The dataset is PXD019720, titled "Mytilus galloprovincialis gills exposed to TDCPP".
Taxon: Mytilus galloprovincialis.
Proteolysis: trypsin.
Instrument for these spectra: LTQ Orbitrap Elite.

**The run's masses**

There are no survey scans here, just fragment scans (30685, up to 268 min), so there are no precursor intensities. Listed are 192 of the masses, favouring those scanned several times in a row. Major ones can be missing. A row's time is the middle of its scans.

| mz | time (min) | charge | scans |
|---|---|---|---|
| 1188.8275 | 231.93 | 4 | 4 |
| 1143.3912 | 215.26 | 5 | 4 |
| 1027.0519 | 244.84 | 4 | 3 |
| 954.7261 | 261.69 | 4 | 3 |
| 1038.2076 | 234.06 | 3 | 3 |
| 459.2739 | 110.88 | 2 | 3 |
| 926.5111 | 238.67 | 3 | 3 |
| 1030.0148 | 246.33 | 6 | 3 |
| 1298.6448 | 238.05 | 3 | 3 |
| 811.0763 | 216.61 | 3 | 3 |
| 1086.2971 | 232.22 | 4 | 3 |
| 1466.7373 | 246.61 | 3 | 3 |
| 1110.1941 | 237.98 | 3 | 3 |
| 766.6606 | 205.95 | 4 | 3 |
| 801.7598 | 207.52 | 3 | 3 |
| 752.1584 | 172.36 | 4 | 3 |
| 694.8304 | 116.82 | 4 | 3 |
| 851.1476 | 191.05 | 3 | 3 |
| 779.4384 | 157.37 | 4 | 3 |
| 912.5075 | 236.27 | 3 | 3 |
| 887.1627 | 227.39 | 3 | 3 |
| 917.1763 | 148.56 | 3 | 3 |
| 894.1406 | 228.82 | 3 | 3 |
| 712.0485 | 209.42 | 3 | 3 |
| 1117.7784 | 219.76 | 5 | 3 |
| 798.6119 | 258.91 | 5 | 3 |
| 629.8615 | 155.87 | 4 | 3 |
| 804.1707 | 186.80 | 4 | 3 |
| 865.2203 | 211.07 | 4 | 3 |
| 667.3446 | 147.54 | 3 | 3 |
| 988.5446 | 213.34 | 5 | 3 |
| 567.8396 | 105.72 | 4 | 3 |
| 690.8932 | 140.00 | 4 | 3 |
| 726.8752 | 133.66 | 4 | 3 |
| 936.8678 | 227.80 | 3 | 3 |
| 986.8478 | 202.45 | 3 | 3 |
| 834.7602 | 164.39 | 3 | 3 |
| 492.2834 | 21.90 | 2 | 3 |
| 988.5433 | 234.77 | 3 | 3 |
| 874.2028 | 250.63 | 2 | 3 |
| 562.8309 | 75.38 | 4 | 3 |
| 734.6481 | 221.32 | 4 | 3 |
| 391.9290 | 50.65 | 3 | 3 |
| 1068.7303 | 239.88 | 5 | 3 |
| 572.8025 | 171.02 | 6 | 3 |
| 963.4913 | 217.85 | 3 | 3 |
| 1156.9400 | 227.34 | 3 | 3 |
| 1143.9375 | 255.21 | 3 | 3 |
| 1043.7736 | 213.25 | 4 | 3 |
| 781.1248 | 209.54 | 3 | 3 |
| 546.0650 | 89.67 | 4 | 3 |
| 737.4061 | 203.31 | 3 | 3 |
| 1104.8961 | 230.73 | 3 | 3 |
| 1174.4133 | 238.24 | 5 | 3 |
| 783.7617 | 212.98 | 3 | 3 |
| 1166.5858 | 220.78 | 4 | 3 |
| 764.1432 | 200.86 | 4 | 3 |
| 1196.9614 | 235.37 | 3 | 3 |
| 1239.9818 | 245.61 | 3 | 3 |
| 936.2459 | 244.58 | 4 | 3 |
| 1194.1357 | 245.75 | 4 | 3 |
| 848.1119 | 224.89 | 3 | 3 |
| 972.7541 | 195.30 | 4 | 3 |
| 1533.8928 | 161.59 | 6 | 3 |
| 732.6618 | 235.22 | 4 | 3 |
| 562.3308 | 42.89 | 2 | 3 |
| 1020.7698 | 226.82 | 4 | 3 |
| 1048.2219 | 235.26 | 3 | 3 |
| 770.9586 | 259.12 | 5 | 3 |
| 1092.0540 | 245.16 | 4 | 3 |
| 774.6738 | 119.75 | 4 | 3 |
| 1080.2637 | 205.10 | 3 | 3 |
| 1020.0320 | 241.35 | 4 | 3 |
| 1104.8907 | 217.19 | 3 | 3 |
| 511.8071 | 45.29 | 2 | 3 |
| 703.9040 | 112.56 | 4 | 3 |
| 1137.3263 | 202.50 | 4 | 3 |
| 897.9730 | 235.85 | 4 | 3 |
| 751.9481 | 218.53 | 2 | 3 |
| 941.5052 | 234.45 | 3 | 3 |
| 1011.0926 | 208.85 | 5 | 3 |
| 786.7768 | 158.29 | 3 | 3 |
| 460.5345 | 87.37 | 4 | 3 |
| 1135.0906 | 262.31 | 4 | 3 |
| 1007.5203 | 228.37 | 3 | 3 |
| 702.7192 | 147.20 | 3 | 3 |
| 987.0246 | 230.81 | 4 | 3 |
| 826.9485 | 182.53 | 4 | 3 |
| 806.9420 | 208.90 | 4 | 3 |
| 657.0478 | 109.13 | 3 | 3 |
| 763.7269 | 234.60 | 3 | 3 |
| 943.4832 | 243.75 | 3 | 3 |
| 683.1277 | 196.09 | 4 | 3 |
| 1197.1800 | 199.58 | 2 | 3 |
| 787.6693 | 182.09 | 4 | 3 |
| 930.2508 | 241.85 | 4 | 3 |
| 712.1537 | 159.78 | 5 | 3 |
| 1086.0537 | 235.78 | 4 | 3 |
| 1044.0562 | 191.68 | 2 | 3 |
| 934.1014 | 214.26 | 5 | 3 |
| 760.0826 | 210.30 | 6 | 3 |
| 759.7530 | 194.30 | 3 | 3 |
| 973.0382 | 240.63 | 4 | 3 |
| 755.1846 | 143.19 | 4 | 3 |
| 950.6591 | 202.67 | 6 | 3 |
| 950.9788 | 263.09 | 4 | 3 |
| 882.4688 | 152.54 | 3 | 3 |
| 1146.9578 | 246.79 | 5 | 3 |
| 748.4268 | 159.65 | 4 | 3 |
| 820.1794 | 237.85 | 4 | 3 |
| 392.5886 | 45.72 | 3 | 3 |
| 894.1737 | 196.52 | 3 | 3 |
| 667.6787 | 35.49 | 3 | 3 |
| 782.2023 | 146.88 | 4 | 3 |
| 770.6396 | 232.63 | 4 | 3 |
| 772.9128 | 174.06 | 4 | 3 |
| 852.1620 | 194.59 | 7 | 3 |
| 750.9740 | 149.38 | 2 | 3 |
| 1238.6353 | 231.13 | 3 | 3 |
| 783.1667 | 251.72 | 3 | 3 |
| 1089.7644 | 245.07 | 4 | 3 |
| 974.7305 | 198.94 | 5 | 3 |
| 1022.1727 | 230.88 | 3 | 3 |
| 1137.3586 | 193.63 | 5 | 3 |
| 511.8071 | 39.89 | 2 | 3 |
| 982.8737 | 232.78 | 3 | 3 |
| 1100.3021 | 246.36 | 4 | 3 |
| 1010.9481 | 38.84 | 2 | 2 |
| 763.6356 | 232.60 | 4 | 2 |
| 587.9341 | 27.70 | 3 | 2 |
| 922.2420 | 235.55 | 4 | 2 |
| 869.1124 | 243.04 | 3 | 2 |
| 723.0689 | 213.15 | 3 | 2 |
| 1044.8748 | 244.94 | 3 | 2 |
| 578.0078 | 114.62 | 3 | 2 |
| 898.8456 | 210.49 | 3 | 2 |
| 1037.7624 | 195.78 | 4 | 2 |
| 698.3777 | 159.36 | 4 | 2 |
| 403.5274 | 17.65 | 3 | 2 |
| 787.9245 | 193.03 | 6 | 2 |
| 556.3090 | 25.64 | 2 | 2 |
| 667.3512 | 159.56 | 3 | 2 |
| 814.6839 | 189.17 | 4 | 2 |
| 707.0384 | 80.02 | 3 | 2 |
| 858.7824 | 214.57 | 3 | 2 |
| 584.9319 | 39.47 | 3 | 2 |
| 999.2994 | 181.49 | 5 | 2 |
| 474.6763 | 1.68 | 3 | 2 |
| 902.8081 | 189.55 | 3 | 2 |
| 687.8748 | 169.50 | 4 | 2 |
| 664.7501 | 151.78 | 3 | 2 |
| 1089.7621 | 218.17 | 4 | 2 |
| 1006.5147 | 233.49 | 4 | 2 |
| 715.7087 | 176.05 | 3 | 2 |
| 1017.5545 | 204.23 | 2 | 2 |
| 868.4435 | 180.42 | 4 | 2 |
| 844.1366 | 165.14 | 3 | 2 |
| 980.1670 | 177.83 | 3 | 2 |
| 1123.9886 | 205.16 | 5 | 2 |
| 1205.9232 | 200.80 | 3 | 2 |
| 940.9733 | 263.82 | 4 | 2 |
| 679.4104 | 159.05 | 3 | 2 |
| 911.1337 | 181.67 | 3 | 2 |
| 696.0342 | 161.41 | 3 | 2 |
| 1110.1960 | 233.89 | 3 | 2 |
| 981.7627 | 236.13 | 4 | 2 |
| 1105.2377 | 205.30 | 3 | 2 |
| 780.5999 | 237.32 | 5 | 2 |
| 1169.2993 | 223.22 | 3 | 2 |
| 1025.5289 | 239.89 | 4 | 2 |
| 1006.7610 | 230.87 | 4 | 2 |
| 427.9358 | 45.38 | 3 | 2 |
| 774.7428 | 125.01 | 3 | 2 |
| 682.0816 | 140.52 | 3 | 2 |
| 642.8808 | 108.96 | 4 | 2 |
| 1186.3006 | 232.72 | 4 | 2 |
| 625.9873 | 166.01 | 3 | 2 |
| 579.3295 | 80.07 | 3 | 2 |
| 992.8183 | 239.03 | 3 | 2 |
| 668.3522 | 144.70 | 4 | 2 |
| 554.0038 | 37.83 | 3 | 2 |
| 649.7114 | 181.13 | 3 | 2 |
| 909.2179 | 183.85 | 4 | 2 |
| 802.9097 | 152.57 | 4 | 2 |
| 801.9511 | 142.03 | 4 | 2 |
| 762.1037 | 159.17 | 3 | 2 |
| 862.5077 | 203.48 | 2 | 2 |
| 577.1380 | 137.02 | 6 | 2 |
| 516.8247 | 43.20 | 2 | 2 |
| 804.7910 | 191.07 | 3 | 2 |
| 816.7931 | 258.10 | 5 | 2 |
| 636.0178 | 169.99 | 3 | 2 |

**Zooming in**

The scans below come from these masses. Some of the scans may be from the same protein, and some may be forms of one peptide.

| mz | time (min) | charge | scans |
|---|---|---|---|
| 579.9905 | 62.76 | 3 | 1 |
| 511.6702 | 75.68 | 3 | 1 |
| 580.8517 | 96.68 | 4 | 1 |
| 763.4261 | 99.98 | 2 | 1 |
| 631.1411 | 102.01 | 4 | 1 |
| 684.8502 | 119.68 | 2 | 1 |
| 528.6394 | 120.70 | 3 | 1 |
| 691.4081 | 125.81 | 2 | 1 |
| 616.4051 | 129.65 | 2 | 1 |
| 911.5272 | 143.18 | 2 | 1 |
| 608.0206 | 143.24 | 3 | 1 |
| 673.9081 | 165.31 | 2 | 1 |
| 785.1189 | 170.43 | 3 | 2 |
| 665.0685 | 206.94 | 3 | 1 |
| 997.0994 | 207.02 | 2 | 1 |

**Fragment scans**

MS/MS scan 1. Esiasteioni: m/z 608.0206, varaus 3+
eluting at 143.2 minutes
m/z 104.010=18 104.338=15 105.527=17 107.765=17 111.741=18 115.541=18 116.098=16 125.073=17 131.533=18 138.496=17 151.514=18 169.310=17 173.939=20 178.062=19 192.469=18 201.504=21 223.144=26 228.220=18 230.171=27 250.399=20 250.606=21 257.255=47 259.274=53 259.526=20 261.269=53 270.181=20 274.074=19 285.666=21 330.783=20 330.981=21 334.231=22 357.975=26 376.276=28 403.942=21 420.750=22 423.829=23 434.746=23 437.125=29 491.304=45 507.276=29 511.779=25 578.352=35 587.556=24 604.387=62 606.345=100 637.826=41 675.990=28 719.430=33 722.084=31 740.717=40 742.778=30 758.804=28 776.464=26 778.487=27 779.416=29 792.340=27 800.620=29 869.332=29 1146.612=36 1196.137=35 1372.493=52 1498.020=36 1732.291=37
Annotation: y1 +K(+229.16) at 376.28 | y2 +D at 491.30 | y3 +I at 604.39 | b2 +(+229.16)-YN at 507.28 | b3 +V at 606.35 | b4 +L at 719.43 | a3 at 578.35 | int(VLG) at 270.18 | tag ion at 230.17
Putative peptide: (+229.16)-YNVLGTNNIIDK(+229.16)
Confidence: confident, 99%

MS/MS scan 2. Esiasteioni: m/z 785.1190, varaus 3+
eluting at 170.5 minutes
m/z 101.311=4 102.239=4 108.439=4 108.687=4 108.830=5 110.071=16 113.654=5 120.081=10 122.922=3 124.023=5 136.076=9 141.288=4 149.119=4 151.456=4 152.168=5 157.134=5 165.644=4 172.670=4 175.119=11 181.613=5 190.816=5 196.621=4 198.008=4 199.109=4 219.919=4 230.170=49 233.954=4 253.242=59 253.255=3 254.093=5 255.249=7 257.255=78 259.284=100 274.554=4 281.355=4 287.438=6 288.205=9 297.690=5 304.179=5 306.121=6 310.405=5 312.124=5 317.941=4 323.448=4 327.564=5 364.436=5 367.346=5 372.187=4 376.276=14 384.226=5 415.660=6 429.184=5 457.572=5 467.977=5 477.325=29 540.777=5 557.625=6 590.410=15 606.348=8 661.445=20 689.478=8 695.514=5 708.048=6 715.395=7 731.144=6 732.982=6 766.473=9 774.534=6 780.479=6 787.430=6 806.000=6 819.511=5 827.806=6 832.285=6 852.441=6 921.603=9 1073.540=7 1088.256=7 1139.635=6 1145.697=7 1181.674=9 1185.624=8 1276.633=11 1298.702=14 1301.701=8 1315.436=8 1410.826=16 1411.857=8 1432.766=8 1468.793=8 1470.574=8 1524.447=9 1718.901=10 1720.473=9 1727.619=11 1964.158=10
Annotation: y1 +K(+229.16) at 376.28 | y2 +T at 477.33 | y3 +I at 590.41 | y4 +A at 661.45 | y5 +L at 774.53 | y6 +F at 921.60 | y8 +EM at 1181.67 | b7 at 1301.70 | b8 +M at 1432.77 | F immonium at 120.08 | tag ion at 230.17
Putative peptide: (+229.16)-ENK(+229.16)NVEEMFLAITK(+229.16)
Confidence: probable, 90%

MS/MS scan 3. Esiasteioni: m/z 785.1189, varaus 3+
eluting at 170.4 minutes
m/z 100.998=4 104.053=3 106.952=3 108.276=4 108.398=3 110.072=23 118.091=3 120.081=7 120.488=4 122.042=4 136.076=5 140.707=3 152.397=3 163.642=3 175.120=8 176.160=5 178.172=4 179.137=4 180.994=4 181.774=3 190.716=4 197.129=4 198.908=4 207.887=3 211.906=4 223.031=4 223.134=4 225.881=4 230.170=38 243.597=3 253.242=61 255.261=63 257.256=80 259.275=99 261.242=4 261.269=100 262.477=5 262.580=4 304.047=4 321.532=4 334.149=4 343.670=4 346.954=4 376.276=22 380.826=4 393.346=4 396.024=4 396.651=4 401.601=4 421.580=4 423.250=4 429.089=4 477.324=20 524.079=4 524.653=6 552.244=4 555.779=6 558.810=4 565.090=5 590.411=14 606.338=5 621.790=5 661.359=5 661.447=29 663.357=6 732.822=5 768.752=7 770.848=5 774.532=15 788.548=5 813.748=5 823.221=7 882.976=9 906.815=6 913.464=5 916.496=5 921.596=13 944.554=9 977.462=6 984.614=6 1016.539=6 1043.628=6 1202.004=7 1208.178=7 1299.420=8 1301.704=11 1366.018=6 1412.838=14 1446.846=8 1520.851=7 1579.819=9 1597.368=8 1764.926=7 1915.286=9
Same precursor as scan 2 and at about the same time. Shared peaks include that scan's b7, y1, y2, y3, y4, y5 and y6.
Annotation: y1 +K(+229.16) at 376.28 | y2 +T at 477.32 | y3 +I at 590.41 | y4 +A at 661.45 | y5 +L at 774.53 | y6 +F at 921.60 | b4 at 944.55 | b5 +V at 1043.63 | b7 +EE at 1301.70 | b9 +MF at 1579.82 | M immonium at 104.05 | F immonium at 120.08 | tag ion at 230.17
Putative peptide: (+229.16)-ENK(+229.16)NVEEMFLAITK(+229.16)
Confidence: confident, 99%

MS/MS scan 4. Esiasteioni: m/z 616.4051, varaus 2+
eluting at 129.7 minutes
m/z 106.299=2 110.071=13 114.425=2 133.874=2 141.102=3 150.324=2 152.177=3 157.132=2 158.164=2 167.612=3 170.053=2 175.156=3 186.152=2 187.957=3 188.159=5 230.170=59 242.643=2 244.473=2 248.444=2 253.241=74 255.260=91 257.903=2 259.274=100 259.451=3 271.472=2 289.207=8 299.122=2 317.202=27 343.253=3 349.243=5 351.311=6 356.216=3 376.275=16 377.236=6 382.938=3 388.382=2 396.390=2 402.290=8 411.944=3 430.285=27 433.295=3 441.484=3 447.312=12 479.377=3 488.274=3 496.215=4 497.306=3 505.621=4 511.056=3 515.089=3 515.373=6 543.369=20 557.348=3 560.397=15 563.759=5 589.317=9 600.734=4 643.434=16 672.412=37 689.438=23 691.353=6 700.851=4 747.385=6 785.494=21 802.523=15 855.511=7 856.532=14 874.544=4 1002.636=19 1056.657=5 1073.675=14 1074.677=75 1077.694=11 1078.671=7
Annotation: y1 +K(+229.16) at 376.28 | y2 +A at 447.31 | y3 +L at 560.40 | y4 +E at 689.44 | y5 +I at 802.52 | b1 +(+229.16)-S at 317.20 | b2 +L at 430.29 | b3 +I at 543.37 | b4 +E at 672.41 | b5 +L at 785.49 | b6 +A at 856.53 | a1 at 289.21 | a2 at 402.29 | a3 at 515.37 | int(LIE) at 356.22 | tag ion at 230.17
Putative peptide: (+229.16)-SLIELAK(+229.16)
Confidence: confident, 98%

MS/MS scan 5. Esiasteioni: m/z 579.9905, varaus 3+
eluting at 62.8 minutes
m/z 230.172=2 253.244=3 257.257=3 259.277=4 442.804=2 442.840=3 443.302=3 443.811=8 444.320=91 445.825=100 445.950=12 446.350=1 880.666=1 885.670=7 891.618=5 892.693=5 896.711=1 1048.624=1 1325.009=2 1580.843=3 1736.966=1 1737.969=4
Annotation: tag ion at 230.17
Putative peptide: (+229.16)-MEK(+229.16)PSSVTTSGR
Confidence: possible, 60%

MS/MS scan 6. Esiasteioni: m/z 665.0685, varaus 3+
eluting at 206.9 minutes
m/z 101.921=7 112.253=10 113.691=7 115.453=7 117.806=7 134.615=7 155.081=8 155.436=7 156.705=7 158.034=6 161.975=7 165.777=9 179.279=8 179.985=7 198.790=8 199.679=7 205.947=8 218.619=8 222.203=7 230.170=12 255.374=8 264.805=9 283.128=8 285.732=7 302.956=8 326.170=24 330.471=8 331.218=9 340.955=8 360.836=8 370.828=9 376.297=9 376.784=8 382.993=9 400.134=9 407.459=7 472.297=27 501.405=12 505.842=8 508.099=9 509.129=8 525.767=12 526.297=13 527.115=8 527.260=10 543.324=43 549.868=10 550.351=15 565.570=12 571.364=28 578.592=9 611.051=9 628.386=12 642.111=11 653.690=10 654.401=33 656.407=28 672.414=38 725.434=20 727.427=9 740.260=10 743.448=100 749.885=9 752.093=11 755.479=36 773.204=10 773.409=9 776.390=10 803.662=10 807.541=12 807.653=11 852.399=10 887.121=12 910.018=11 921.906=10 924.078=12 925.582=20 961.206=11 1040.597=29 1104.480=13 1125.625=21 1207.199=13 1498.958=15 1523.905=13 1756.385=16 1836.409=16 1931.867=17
Annotation: y5 at 543.32 | y6 +L at 656.41 | y7 +V at 755.48 | y9 +GL at 925.58 | y10 +D at 1040.60 | b2 +(+229.16)-EL at 472.30 | b3 +V at 571.36 | b4 +T at 672.41 | b5 +A at 743.45 | b9 at 1125.63 | y5-NH3 at 526.30 | b4-H2O at 654.40 | b5-H2O at 725.43 | a1 at 331.22 | int(PLD) at 326.17 | tag ion at 230.17
Putative peptide: (+229.16)-ELVTAPLDGLVLPGITR
Confidence: confident, 99%

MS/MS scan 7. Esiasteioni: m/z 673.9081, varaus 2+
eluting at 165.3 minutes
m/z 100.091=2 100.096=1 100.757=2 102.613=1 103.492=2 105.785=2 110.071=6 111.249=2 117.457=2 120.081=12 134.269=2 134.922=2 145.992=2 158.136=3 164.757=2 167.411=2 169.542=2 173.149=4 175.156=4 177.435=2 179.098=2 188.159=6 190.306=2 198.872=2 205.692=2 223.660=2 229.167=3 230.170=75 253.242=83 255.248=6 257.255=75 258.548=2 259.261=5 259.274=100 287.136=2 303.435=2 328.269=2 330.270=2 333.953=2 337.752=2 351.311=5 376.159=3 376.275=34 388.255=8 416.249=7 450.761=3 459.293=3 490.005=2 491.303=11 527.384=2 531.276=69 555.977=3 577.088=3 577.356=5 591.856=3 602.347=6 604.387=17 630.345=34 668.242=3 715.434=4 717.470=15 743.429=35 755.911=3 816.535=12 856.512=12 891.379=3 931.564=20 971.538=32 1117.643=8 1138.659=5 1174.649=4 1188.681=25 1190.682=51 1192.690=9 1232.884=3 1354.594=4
Annotation: y1 +K(+229.16) at 376.28 | y2 +D at 491.30 | y3 +I at 604.39 | y4 +L at 717.47 | y5 +V at 816.54 | y6 +D at 931.56 | b1 +(+229.16)-W at 416.25 | b2 +D at 531.28 | b3 +V at 630.35 | b4 +L at 743.43 | b5 +I at 856.51 | b6 +D at 971.54 | a1 at 388.26 | a3 at 602.35 | a4 at 715.43 | tag ion at 230.17
Putative peptide: (+229.16)-WDVLIDK(+229.16)
Confidence: confident, 99%

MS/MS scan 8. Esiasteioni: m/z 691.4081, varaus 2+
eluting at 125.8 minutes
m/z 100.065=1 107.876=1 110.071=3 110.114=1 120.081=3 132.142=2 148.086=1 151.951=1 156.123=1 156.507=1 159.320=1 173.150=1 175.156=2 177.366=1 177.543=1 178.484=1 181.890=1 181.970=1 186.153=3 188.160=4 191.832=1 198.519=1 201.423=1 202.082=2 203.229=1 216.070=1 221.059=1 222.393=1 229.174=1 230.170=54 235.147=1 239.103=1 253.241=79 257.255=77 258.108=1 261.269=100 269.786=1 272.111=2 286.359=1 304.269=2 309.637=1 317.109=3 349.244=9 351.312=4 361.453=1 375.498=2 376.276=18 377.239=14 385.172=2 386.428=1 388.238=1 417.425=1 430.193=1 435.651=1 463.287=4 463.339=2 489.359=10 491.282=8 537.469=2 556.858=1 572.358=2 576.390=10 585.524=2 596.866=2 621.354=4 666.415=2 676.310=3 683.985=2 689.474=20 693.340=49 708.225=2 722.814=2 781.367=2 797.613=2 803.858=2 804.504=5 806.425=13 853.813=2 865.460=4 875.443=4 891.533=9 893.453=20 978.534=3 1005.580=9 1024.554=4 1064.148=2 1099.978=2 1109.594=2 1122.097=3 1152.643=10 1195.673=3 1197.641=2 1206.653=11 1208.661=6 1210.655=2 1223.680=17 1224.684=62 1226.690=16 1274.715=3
Annotation: y1 +K(+229.16) at 376.28 | y2 +L at 489.36 | y3 +S at 576.39 | y4 +L at 689.47 | y5 +D at 804.50 | y6 +S at 891.53 | y7 +N at 1005.58 | b1 +(+229.16)-F at 377.24 | b2 +N at 491.28 | b4 +SD at 693.34 | b5 +L at 806.43 | b6 +S at 893.45 | b4-NH3 at 676.31 | b6-H2O at 875.44 | a1 at 349.24 | a2 at 463.29 | a6 at 865.46 | int(NSD) at 317.11 | int(NSDL) at 430.19 | F immonium at 120.08 | tag ion at 230.17
Putative peptide: (+229.16)-FNSDLSLK(+229.16)
Confidence: confident, 99%

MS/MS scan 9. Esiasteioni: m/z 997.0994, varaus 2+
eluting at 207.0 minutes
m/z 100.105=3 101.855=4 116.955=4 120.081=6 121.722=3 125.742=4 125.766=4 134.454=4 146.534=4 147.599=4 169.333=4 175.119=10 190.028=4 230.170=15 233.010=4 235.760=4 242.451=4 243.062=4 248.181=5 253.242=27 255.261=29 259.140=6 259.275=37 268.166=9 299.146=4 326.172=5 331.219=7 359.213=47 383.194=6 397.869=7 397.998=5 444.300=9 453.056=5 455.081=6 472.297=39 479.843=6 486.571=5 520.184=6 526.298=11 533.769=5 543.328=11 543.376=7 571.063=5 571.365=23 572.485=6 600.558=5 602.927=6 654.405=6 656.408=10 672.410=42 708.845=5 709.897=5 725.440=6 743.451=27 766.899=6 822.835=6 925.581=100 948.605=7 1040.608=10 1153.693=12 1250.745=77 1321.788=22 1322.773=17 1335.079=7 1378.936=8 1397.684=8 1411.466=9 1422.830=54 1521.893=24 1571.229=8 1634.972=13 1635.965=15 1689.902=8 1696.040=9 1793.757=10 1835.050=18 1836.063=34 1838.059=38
The same neutral mass as scan 6, in a different charge state and at about the same time. Shared peaks include that scan's b2, b3, b4, b5, y5, y6, y9 and y10.
Annotation: y1 +R at 175.12 | y5 at 543.33 | y6 +L at 656.41 | y9 +GLV at 925.58 | y10 +D at 1040.61 | y11 +L at 1153.69 | y12 +P at 1250.75 | y13 +A at 1321.79 | y14 +T at 1422.83 | y15 +V at 1521.89 | y16 +L at 1634.97 | b1 +(+229.16)-E at 359.21 | b2 +L at 472.30 | b3 +V at 571.37 | b4 +T at 672.41 | b5 +A at 743.45 | y2-NH3 at 259.14 | y5-NH3 at 526.30 | b4-H2O at 654.41 | b5-H2O at 725.44 | a1 at 331.22 | a2 at 444.30 | a3 at 543.38 | int(LPG) at 268.17 | int(PLD) at 326.17 | int(PLDG) at 383.19 | tag ion at 230.17 | y16 iso1 at 1635.97
Putative peptide: (+229.16)-ELVTAPLDGLVLPGITR
Confidence: confident, 99%

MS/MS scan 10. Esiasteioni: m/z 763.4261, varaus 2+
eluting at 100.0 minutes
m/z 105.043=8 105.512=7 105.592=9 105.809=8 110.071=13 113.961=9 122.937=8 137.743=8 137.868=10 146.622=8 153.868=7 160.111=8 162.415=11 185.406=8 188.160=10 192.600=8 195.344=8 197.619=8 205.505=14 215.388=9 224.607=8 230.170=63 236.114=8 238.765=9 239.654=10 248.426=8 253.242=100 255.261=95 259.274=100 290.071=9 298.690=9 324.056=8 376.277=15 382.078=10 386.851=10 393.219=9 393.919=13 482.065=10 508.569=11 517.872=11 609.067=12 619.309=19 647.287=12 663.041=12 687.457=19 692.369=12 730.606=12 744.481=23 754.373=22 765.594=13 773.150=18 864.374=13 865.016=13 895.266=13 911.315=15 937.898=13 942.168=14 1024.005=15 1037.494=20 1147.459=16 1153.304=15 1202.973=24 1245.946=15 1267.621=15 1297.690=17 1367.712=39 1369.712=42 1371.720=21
Annotation: y1 +K(+229.16) at 376.28 | y4 +PTI at 687.46 | y5 +G at 744.48 | b4 at 619.31 | b8 at 1037.49 | tag ion at 230.17
Putative peptide: (+229.16)-MGSNYGPTIK(+229.16)
Confidence: probable, 90%

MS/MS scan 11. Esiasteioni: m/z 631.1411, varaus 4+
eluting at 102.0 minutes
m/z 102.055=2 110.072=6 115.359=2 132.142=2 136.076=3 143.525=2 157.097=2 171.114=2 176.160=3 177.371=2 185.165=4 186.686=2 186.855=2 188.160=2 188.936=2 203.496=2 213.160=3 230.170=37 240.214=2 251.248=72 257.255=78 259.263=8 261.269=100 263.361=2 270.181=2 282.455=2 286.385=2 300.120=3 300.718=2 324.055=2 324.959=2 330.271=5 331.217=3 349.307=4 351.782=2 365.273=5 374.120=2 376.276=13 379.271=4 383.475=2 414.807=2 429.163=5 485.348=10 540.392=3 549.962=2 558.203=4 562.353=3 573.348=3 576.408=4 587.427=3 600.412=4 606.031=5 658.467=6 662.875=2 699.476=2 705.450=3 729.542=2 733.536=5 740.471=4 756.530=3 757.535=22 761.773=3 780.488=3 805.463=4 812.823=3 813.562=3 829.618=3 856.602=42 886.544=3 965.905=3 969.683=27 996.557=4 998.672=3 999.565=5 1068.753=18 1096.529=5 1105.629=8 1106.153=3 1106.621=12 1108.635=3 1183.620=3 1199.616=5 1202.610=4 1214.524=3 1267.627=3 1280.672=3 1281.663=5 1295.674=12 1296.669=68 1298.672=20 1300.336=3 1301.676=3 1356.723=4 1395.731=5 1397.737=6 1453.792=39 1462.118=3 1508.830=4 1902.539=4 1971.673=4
Annotation: y1 +K(+229.16) at 376.28 | y2 +K(+229.16) at 733.54 | y8 at 1453.79 | b1 +(+229.16)-K(+229.16) at 587.43 | b2 +A at 658.47 | b3 +V at 757.54 | b3 2+ at 379.27 | b4 +V at 856.60 | b5 +I at 969.68 | b5 2+ at 485.35 | b6 +V at 1068.75 | a3 at 729.54 | int(AVV) at 270.18 | int(PSD) at 300.12 | int(DEE) at 374.12 | int(PSDE) at 429.16 | int(PSDEE) at 558.20 | E immonium at 102.06 | Y immonium at 136.08 | tag ion at 230.17
Putative peptide: (+229.16)-K(+229.16)AVVIVPSDEEYK(+229.16)K(+229.16)
Confidence: confident, 99%

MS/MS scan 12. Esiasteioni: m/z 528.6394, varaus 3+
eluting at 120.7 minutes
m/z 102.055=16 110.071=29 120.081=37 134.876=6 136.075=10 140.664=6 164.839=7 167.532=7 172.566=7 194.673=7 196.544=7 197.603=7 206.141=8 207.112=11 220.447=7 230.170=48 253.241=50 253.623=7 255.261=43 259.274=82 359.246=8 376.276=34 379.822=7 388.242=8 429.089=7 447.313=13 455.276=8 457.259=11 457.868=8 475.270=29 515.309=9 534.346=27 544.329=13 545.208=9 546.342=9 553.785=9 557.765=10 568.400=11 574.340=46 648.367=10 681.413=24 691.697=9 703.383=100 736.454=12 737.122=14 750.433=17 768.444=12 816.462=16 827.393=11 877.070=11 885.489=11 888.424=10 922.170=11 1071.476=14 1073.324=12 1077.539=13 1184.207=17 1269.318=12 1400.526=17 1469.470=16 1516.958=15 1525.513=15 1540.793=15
Annotation: y1 +K(+229.16) at 376.28 | y2 +A at 447.31 | y3 +S at 534.35 | y4 +F at 681.41 | y5 +S at 768.44 | b2 +(+229.16)-AS at 388.24 | b3 +S at 475.27 | b4 +V at 574.34 | b5 +E at 703.38 | b6 +I at 816.46 | y1-NH3 at 359.25 | y5-H2O at 750.43 | b3-H2O at 457.26 | b7-H2O at 885.49 | a4 at 546.34 | E immonium at 102.06 | F immonium at 120.08 | tag ion at 230.17
Putative peptide: (+229.16)-ASSVEISFSAK(+229.16)
Confidence: confident, 99%

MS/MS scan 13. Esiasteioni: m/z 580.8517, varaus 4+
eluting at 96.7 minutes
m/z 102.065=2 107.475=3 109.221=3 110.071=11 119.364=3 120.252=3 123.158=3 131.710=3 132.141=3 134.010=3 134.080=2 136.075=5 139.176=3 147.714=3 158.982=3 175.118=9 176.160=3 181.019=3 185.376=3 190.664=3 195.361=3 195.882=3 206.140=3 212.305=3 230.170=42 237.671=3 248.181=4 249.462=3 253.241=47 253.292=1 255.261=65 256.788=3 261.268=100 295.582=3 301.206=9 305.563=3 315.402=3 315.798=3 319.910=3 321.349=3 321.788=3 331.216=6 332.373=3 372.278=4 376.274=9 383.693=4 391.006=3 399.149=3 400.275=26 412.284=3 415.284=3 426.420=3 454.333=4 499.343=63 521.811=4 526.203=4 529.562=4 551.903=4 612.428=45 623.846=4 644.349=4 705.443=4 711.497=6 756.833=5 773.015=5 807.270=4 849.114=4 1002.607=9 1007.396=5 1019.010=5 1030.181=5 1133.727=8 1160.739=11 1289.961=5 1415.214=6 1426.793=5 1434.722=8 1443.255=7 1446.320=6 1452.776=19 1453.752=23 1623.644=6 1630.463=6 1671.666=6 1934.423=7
Annotation: y1 +R at 175.12 | b1 +(+229.16)-A at 301.21 | b2 +V at 400.28 | b3 +V at 499.34 | b4 +I at 612.43 | b5 +V at 711.50 | a2 at 372.28 | Y immonium at 136.08 | tag ion at 230.17
Putative peptide: (+229.16)-AVVIVPSDEEYK(+229.16)K(+229.16)R
Confidence: likely, 75%

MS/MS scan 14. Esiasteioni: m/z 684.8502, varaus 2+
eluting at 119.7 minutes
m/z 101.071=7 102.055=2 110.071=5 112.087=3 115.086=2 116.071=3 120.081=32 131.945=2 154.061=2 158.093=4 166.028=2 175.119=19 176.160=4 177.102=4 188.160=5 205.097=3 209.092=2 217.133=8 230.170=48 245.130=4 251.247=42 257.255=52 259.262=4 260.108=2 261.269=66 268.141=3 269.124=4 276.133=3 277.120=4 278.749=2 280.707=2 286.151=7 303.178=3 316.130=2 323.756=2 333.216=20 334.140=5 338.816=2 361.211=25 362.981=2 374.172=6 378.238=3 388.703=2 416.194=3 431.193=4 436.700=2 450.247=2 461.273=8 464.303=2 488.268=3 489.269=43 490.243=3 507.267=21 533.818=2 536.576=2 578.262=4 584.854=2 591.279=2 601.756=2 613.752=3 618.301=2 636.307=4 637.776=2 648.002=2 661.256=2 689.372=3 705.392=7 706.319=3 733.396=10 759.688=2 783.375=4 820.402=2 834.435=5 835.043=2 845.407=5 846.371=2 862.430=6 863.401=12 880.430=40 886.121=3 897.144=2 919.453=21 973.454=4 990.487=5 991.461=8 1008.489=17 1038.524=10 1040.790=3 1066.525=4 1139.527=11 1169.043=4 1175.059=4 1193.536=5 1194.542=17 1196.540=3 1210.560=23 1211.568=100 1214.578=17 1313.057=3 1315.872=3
Annotation: y1 +R at 175.12 | y2 +Q at 303.18 | y3 +F at 450.25 | y4 +G at 507.27 | y5 +E at 636.31 | y6 +F at 783.38 | y7 +P at 880.43 | y8 +Q at 1008.49 | b1 +(+229.16)-M at 361.21 | b2 +Q at 489.27 | b4 +PF at 733.40 | b5 +E at 862.43 | b6 +G at 919.45 | b7 +F at 1066.53 | y1-NH3 at 158.09 | y2-NH3 at 286.15 | y4-NH3 at 490.24 | y5-H2O at 618.30 | y7-NH3 at 863.40 | y8-H2O at 990.49 | y8-NH3 at 991.46 | b5-NH3 at 845.41 | a1 at 333.22 | a2 at 461.27 | a4 at 705.39 | a5 at 834.44 | a7 at 1038.52 | int(FEG-H2O) at 316.13 | int(FEG) at 334.14 | int(PFE) at 374.17 | int(PFEG) at 431.19 | int(PFEGF) at 578.26 | int(PFEGFQ) at 706.32 | Q immonium at 101.07 | E immonium at 102.06 | R-NH3 immonium at 112.09 | F immonium at 120.08 | tag ion at 230.17
Putative peptide: (+229.16)-MQPFEGFQR
Confidence: confident, 99%

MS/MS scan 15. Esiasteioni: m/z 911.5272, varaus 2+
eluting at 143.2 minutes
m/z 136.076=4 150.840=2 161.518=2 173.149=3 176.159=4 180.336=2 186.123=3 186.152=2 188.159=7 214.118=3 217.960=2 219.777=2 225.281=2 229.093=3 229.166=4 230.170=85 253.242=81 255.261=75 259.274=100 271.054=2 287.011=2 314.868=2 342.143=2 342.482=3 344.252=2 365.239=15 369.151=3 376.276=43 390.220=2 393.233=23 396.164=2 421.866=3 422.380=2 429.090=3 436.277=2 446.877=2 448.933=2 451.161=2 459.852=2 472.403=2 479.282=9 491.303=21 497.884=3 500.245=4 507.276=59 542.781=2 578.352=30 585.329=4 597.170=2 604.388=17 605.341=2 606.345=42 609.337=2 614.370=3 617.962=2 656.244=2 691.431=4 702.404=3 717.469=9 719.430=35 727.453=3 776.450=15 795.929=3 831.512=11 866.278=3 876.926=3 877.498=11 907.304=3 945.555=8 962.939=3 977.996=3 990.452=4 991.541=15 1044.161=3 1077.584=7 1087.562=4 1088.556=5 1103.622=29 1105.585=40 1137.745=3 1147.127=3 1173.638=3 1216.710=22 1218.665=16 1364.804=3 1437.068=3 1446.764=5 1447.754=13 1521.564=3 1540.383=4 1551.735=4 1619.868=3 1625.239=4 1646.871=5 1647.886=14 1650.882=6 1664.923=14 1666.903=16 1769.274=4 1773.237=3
Same neutral mass as scan 1, at another charge and at about the same time. Recurring here: scan 1's b2, b3, b4, y1, y2 and y3.
Annotation: y1 +K(+229.16) at 376.28 | y2 +D at 491.30 | y3 +I at 604.39 | y4 +I at 717.47 | y5 +N at 831.51 | y6 +N at 945.56 | y8 +GT at 1103.62 | y9 +L at 1216.71 | b1 +(+229.16)-Y at 393.23 | b2 +N at 507.28 | b3 +V at 606.35 | b4 +L at 719.43 | b5 +G at 776.45 | b6 +T at 877.50 | b7 +N at 991.54 | b8 +N at 1105.59 | b9 +I at 1218.67 | b4-NH3 at 702.40 | b8-H2O at 1087.56 | b8-NH3 at 1088.56 | a1 at 365.24 | a2 at 479.28 | a3 at 578.35 | a4 at 691.43 | a8 at 1077.58 | int(NV-CO) at 186.12 | int(NV) at 214.12 | int(NN) at 229.09 | Y immonium at 136.08 | tag ion at 230.17
Putative peptide: (+229.16)-YNVLGTNNIIDK(+229.16)
Confidence: confident, 99%

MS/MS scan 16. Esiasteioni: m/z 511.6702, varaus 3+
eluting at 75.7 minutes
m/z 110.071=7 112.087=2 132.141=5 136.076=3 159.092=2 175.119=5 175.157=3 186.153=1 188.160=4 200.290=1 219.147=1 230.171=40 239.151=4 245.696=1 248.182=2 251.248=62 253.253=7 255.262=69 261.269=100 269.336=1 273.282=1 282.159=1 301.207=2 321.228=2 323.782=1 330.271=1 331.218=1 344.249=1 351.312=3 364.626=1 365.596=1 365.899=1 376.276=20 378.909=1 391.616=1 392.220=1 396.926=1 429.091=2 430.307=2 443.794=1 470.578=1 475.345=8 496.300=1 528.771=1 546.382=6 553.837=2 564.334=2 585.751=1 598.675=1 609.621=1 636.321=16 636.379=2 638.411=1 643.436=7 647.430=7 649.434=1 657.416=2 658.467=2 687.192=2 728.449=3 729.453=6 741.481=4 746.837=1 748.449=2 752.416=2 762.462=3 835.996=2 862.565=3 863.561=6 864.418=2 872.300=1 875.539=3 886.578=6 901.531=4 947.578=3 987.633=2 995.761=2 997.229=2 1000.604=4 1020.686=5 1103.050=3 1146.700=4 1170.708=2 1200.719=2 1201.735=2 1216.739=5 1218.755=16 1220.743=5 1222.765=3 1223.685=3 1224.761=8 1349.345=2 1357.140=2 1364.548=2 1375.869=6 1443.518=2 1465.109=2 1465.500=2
Annotation: y1 +K(+229.16) at 376.28 | y2 +V at 475.35 | y3 +A at 546.38 | y4 +T at 647.43 | y5 +D at 762.46 | y6 +L at 875.54 | b2 +(+229.16)-K(+229.16)A at 658.47 | b4 +LD at 886.58 | b4 2+ at 443.79 | b5 +T at 987.63 | tag ion at 230.17
Putative peptide: (+229.16)-K(+229.16)ALDTAVK(+229.16)
Confidence: probable, 90%

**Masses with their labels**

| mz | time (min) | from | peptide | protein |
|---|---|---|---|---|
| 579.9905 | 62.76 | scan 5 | (+229.16)-MEK(+229.16)PSSVTTSGR (uncertain) | Telomerase protein component 1 (A0A8B6GUY8), if the peptide is right |
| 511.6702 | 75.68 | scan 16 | (+229.16)-K(+229.16)ALDTAVK(+229.16) | Telomerase protein component 1 (A0A8B6GUY8) |
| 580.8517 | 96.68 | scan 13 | (+229.16)-AVVIVPSDEEYK(+229.16)K(+229.16)R (uncertain) | Heterogeneous nuclear ribonucleoprotein U-like protein 1 (A0A8B6GMB0), if the peptide is right |
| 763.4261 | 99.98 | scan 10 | (+229.16)-MGSNYGPTIK(+229.16) | Branched-chain-amino-acid aminotransferase (A0A8B6BGF5) |
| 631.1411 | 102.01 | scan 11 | (+229.16)-K(+229.16)AVVIVPSDEEYK(+229.16)K(+229.16) | Heterogeneous nuclear ribonucleoprotein U-like protein 1 (A0A8B6GMB0) |
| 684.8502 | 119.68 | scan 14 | (+229.16)-MQPFEGFQR | Heterogeneous nuclear ribonucleoprotein U-like protein 1 (A0A8B6GMB0) |
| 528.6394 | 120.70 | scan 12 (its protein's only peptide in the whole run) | (+229.16)-ASSVEISFSAK(+229.16) | MgC1q21 (rests on one peptide) |
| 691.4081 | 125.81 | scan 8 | (+229.16)-FNSDLSLK(+229.16) | Heterogeneous nuclear ribonucleoprotein U-like protein 1 (A0A8B6GMB0) |
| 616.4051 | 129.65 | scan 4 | (+229.16)-SLIELAK(+229.16) | Branched-chain-amino-acid aminotransferase (A0A8B6BGF5) |
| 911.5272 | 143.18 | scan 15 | (+229.16)-YNVLGTNNIIDK(+229.16) | Heterogeneous nuclear ribonucleoprotein U-like protein 1 (A0A8B6GMB0) |
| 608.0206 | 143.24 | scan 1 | (+229.16)-YNVLGTNNIIDK(+229.16) | Heterogeneous nuclear ribonucleoprotein U-like protein 1 (A0A8B6GMB0) |
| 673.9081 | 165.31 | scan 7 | (+229.16)-WDVLIDK(+229.16) | Heterogeneous nuclear ribonucleoprotein U-like protein 1 (A0A8B6GMB0) |
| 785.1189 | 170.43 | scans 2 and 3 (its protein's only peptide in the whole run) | (+229.16)-ENK(+229.16)NVEEMFLAITK(+229.16) | Ras-related protein Rab-35 (A0A8B6G941) (rests on one peptide) |
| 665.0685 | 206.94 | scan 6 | (+229.16)-ELVTAPLDGLVLPGITR | Branched-chain-amino-acid aminotransferase (A0A8B6BGF5) |
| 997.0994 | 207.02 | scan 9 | (+229.16)-ELVTAPLDGLVLPGITR | Branched-chain-amino-acid aminotransferase (A0A8B6BGF5) |

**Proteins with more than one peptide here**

- Scans 1, 7, 8, 11, 14 and 15: 5 peptides of Heterogeneous nuclear ribonucleoprotein U-like protein 1 (MGAL_10B089237, A0A8B6GMB0). These scans cover residues 240-247, 451-462, 478-484 and 519-541 of its 823 residues. Scan 13 may belong here too.
- Scans 4, 6, 9 and 10: 3 peptides of Branched-chain-amino-acid aminotransferase (MGAL_10B058119, A0A8B6BGF5). These scans cover residues 229-238, 281-297 and 299-305 of its 392 residues.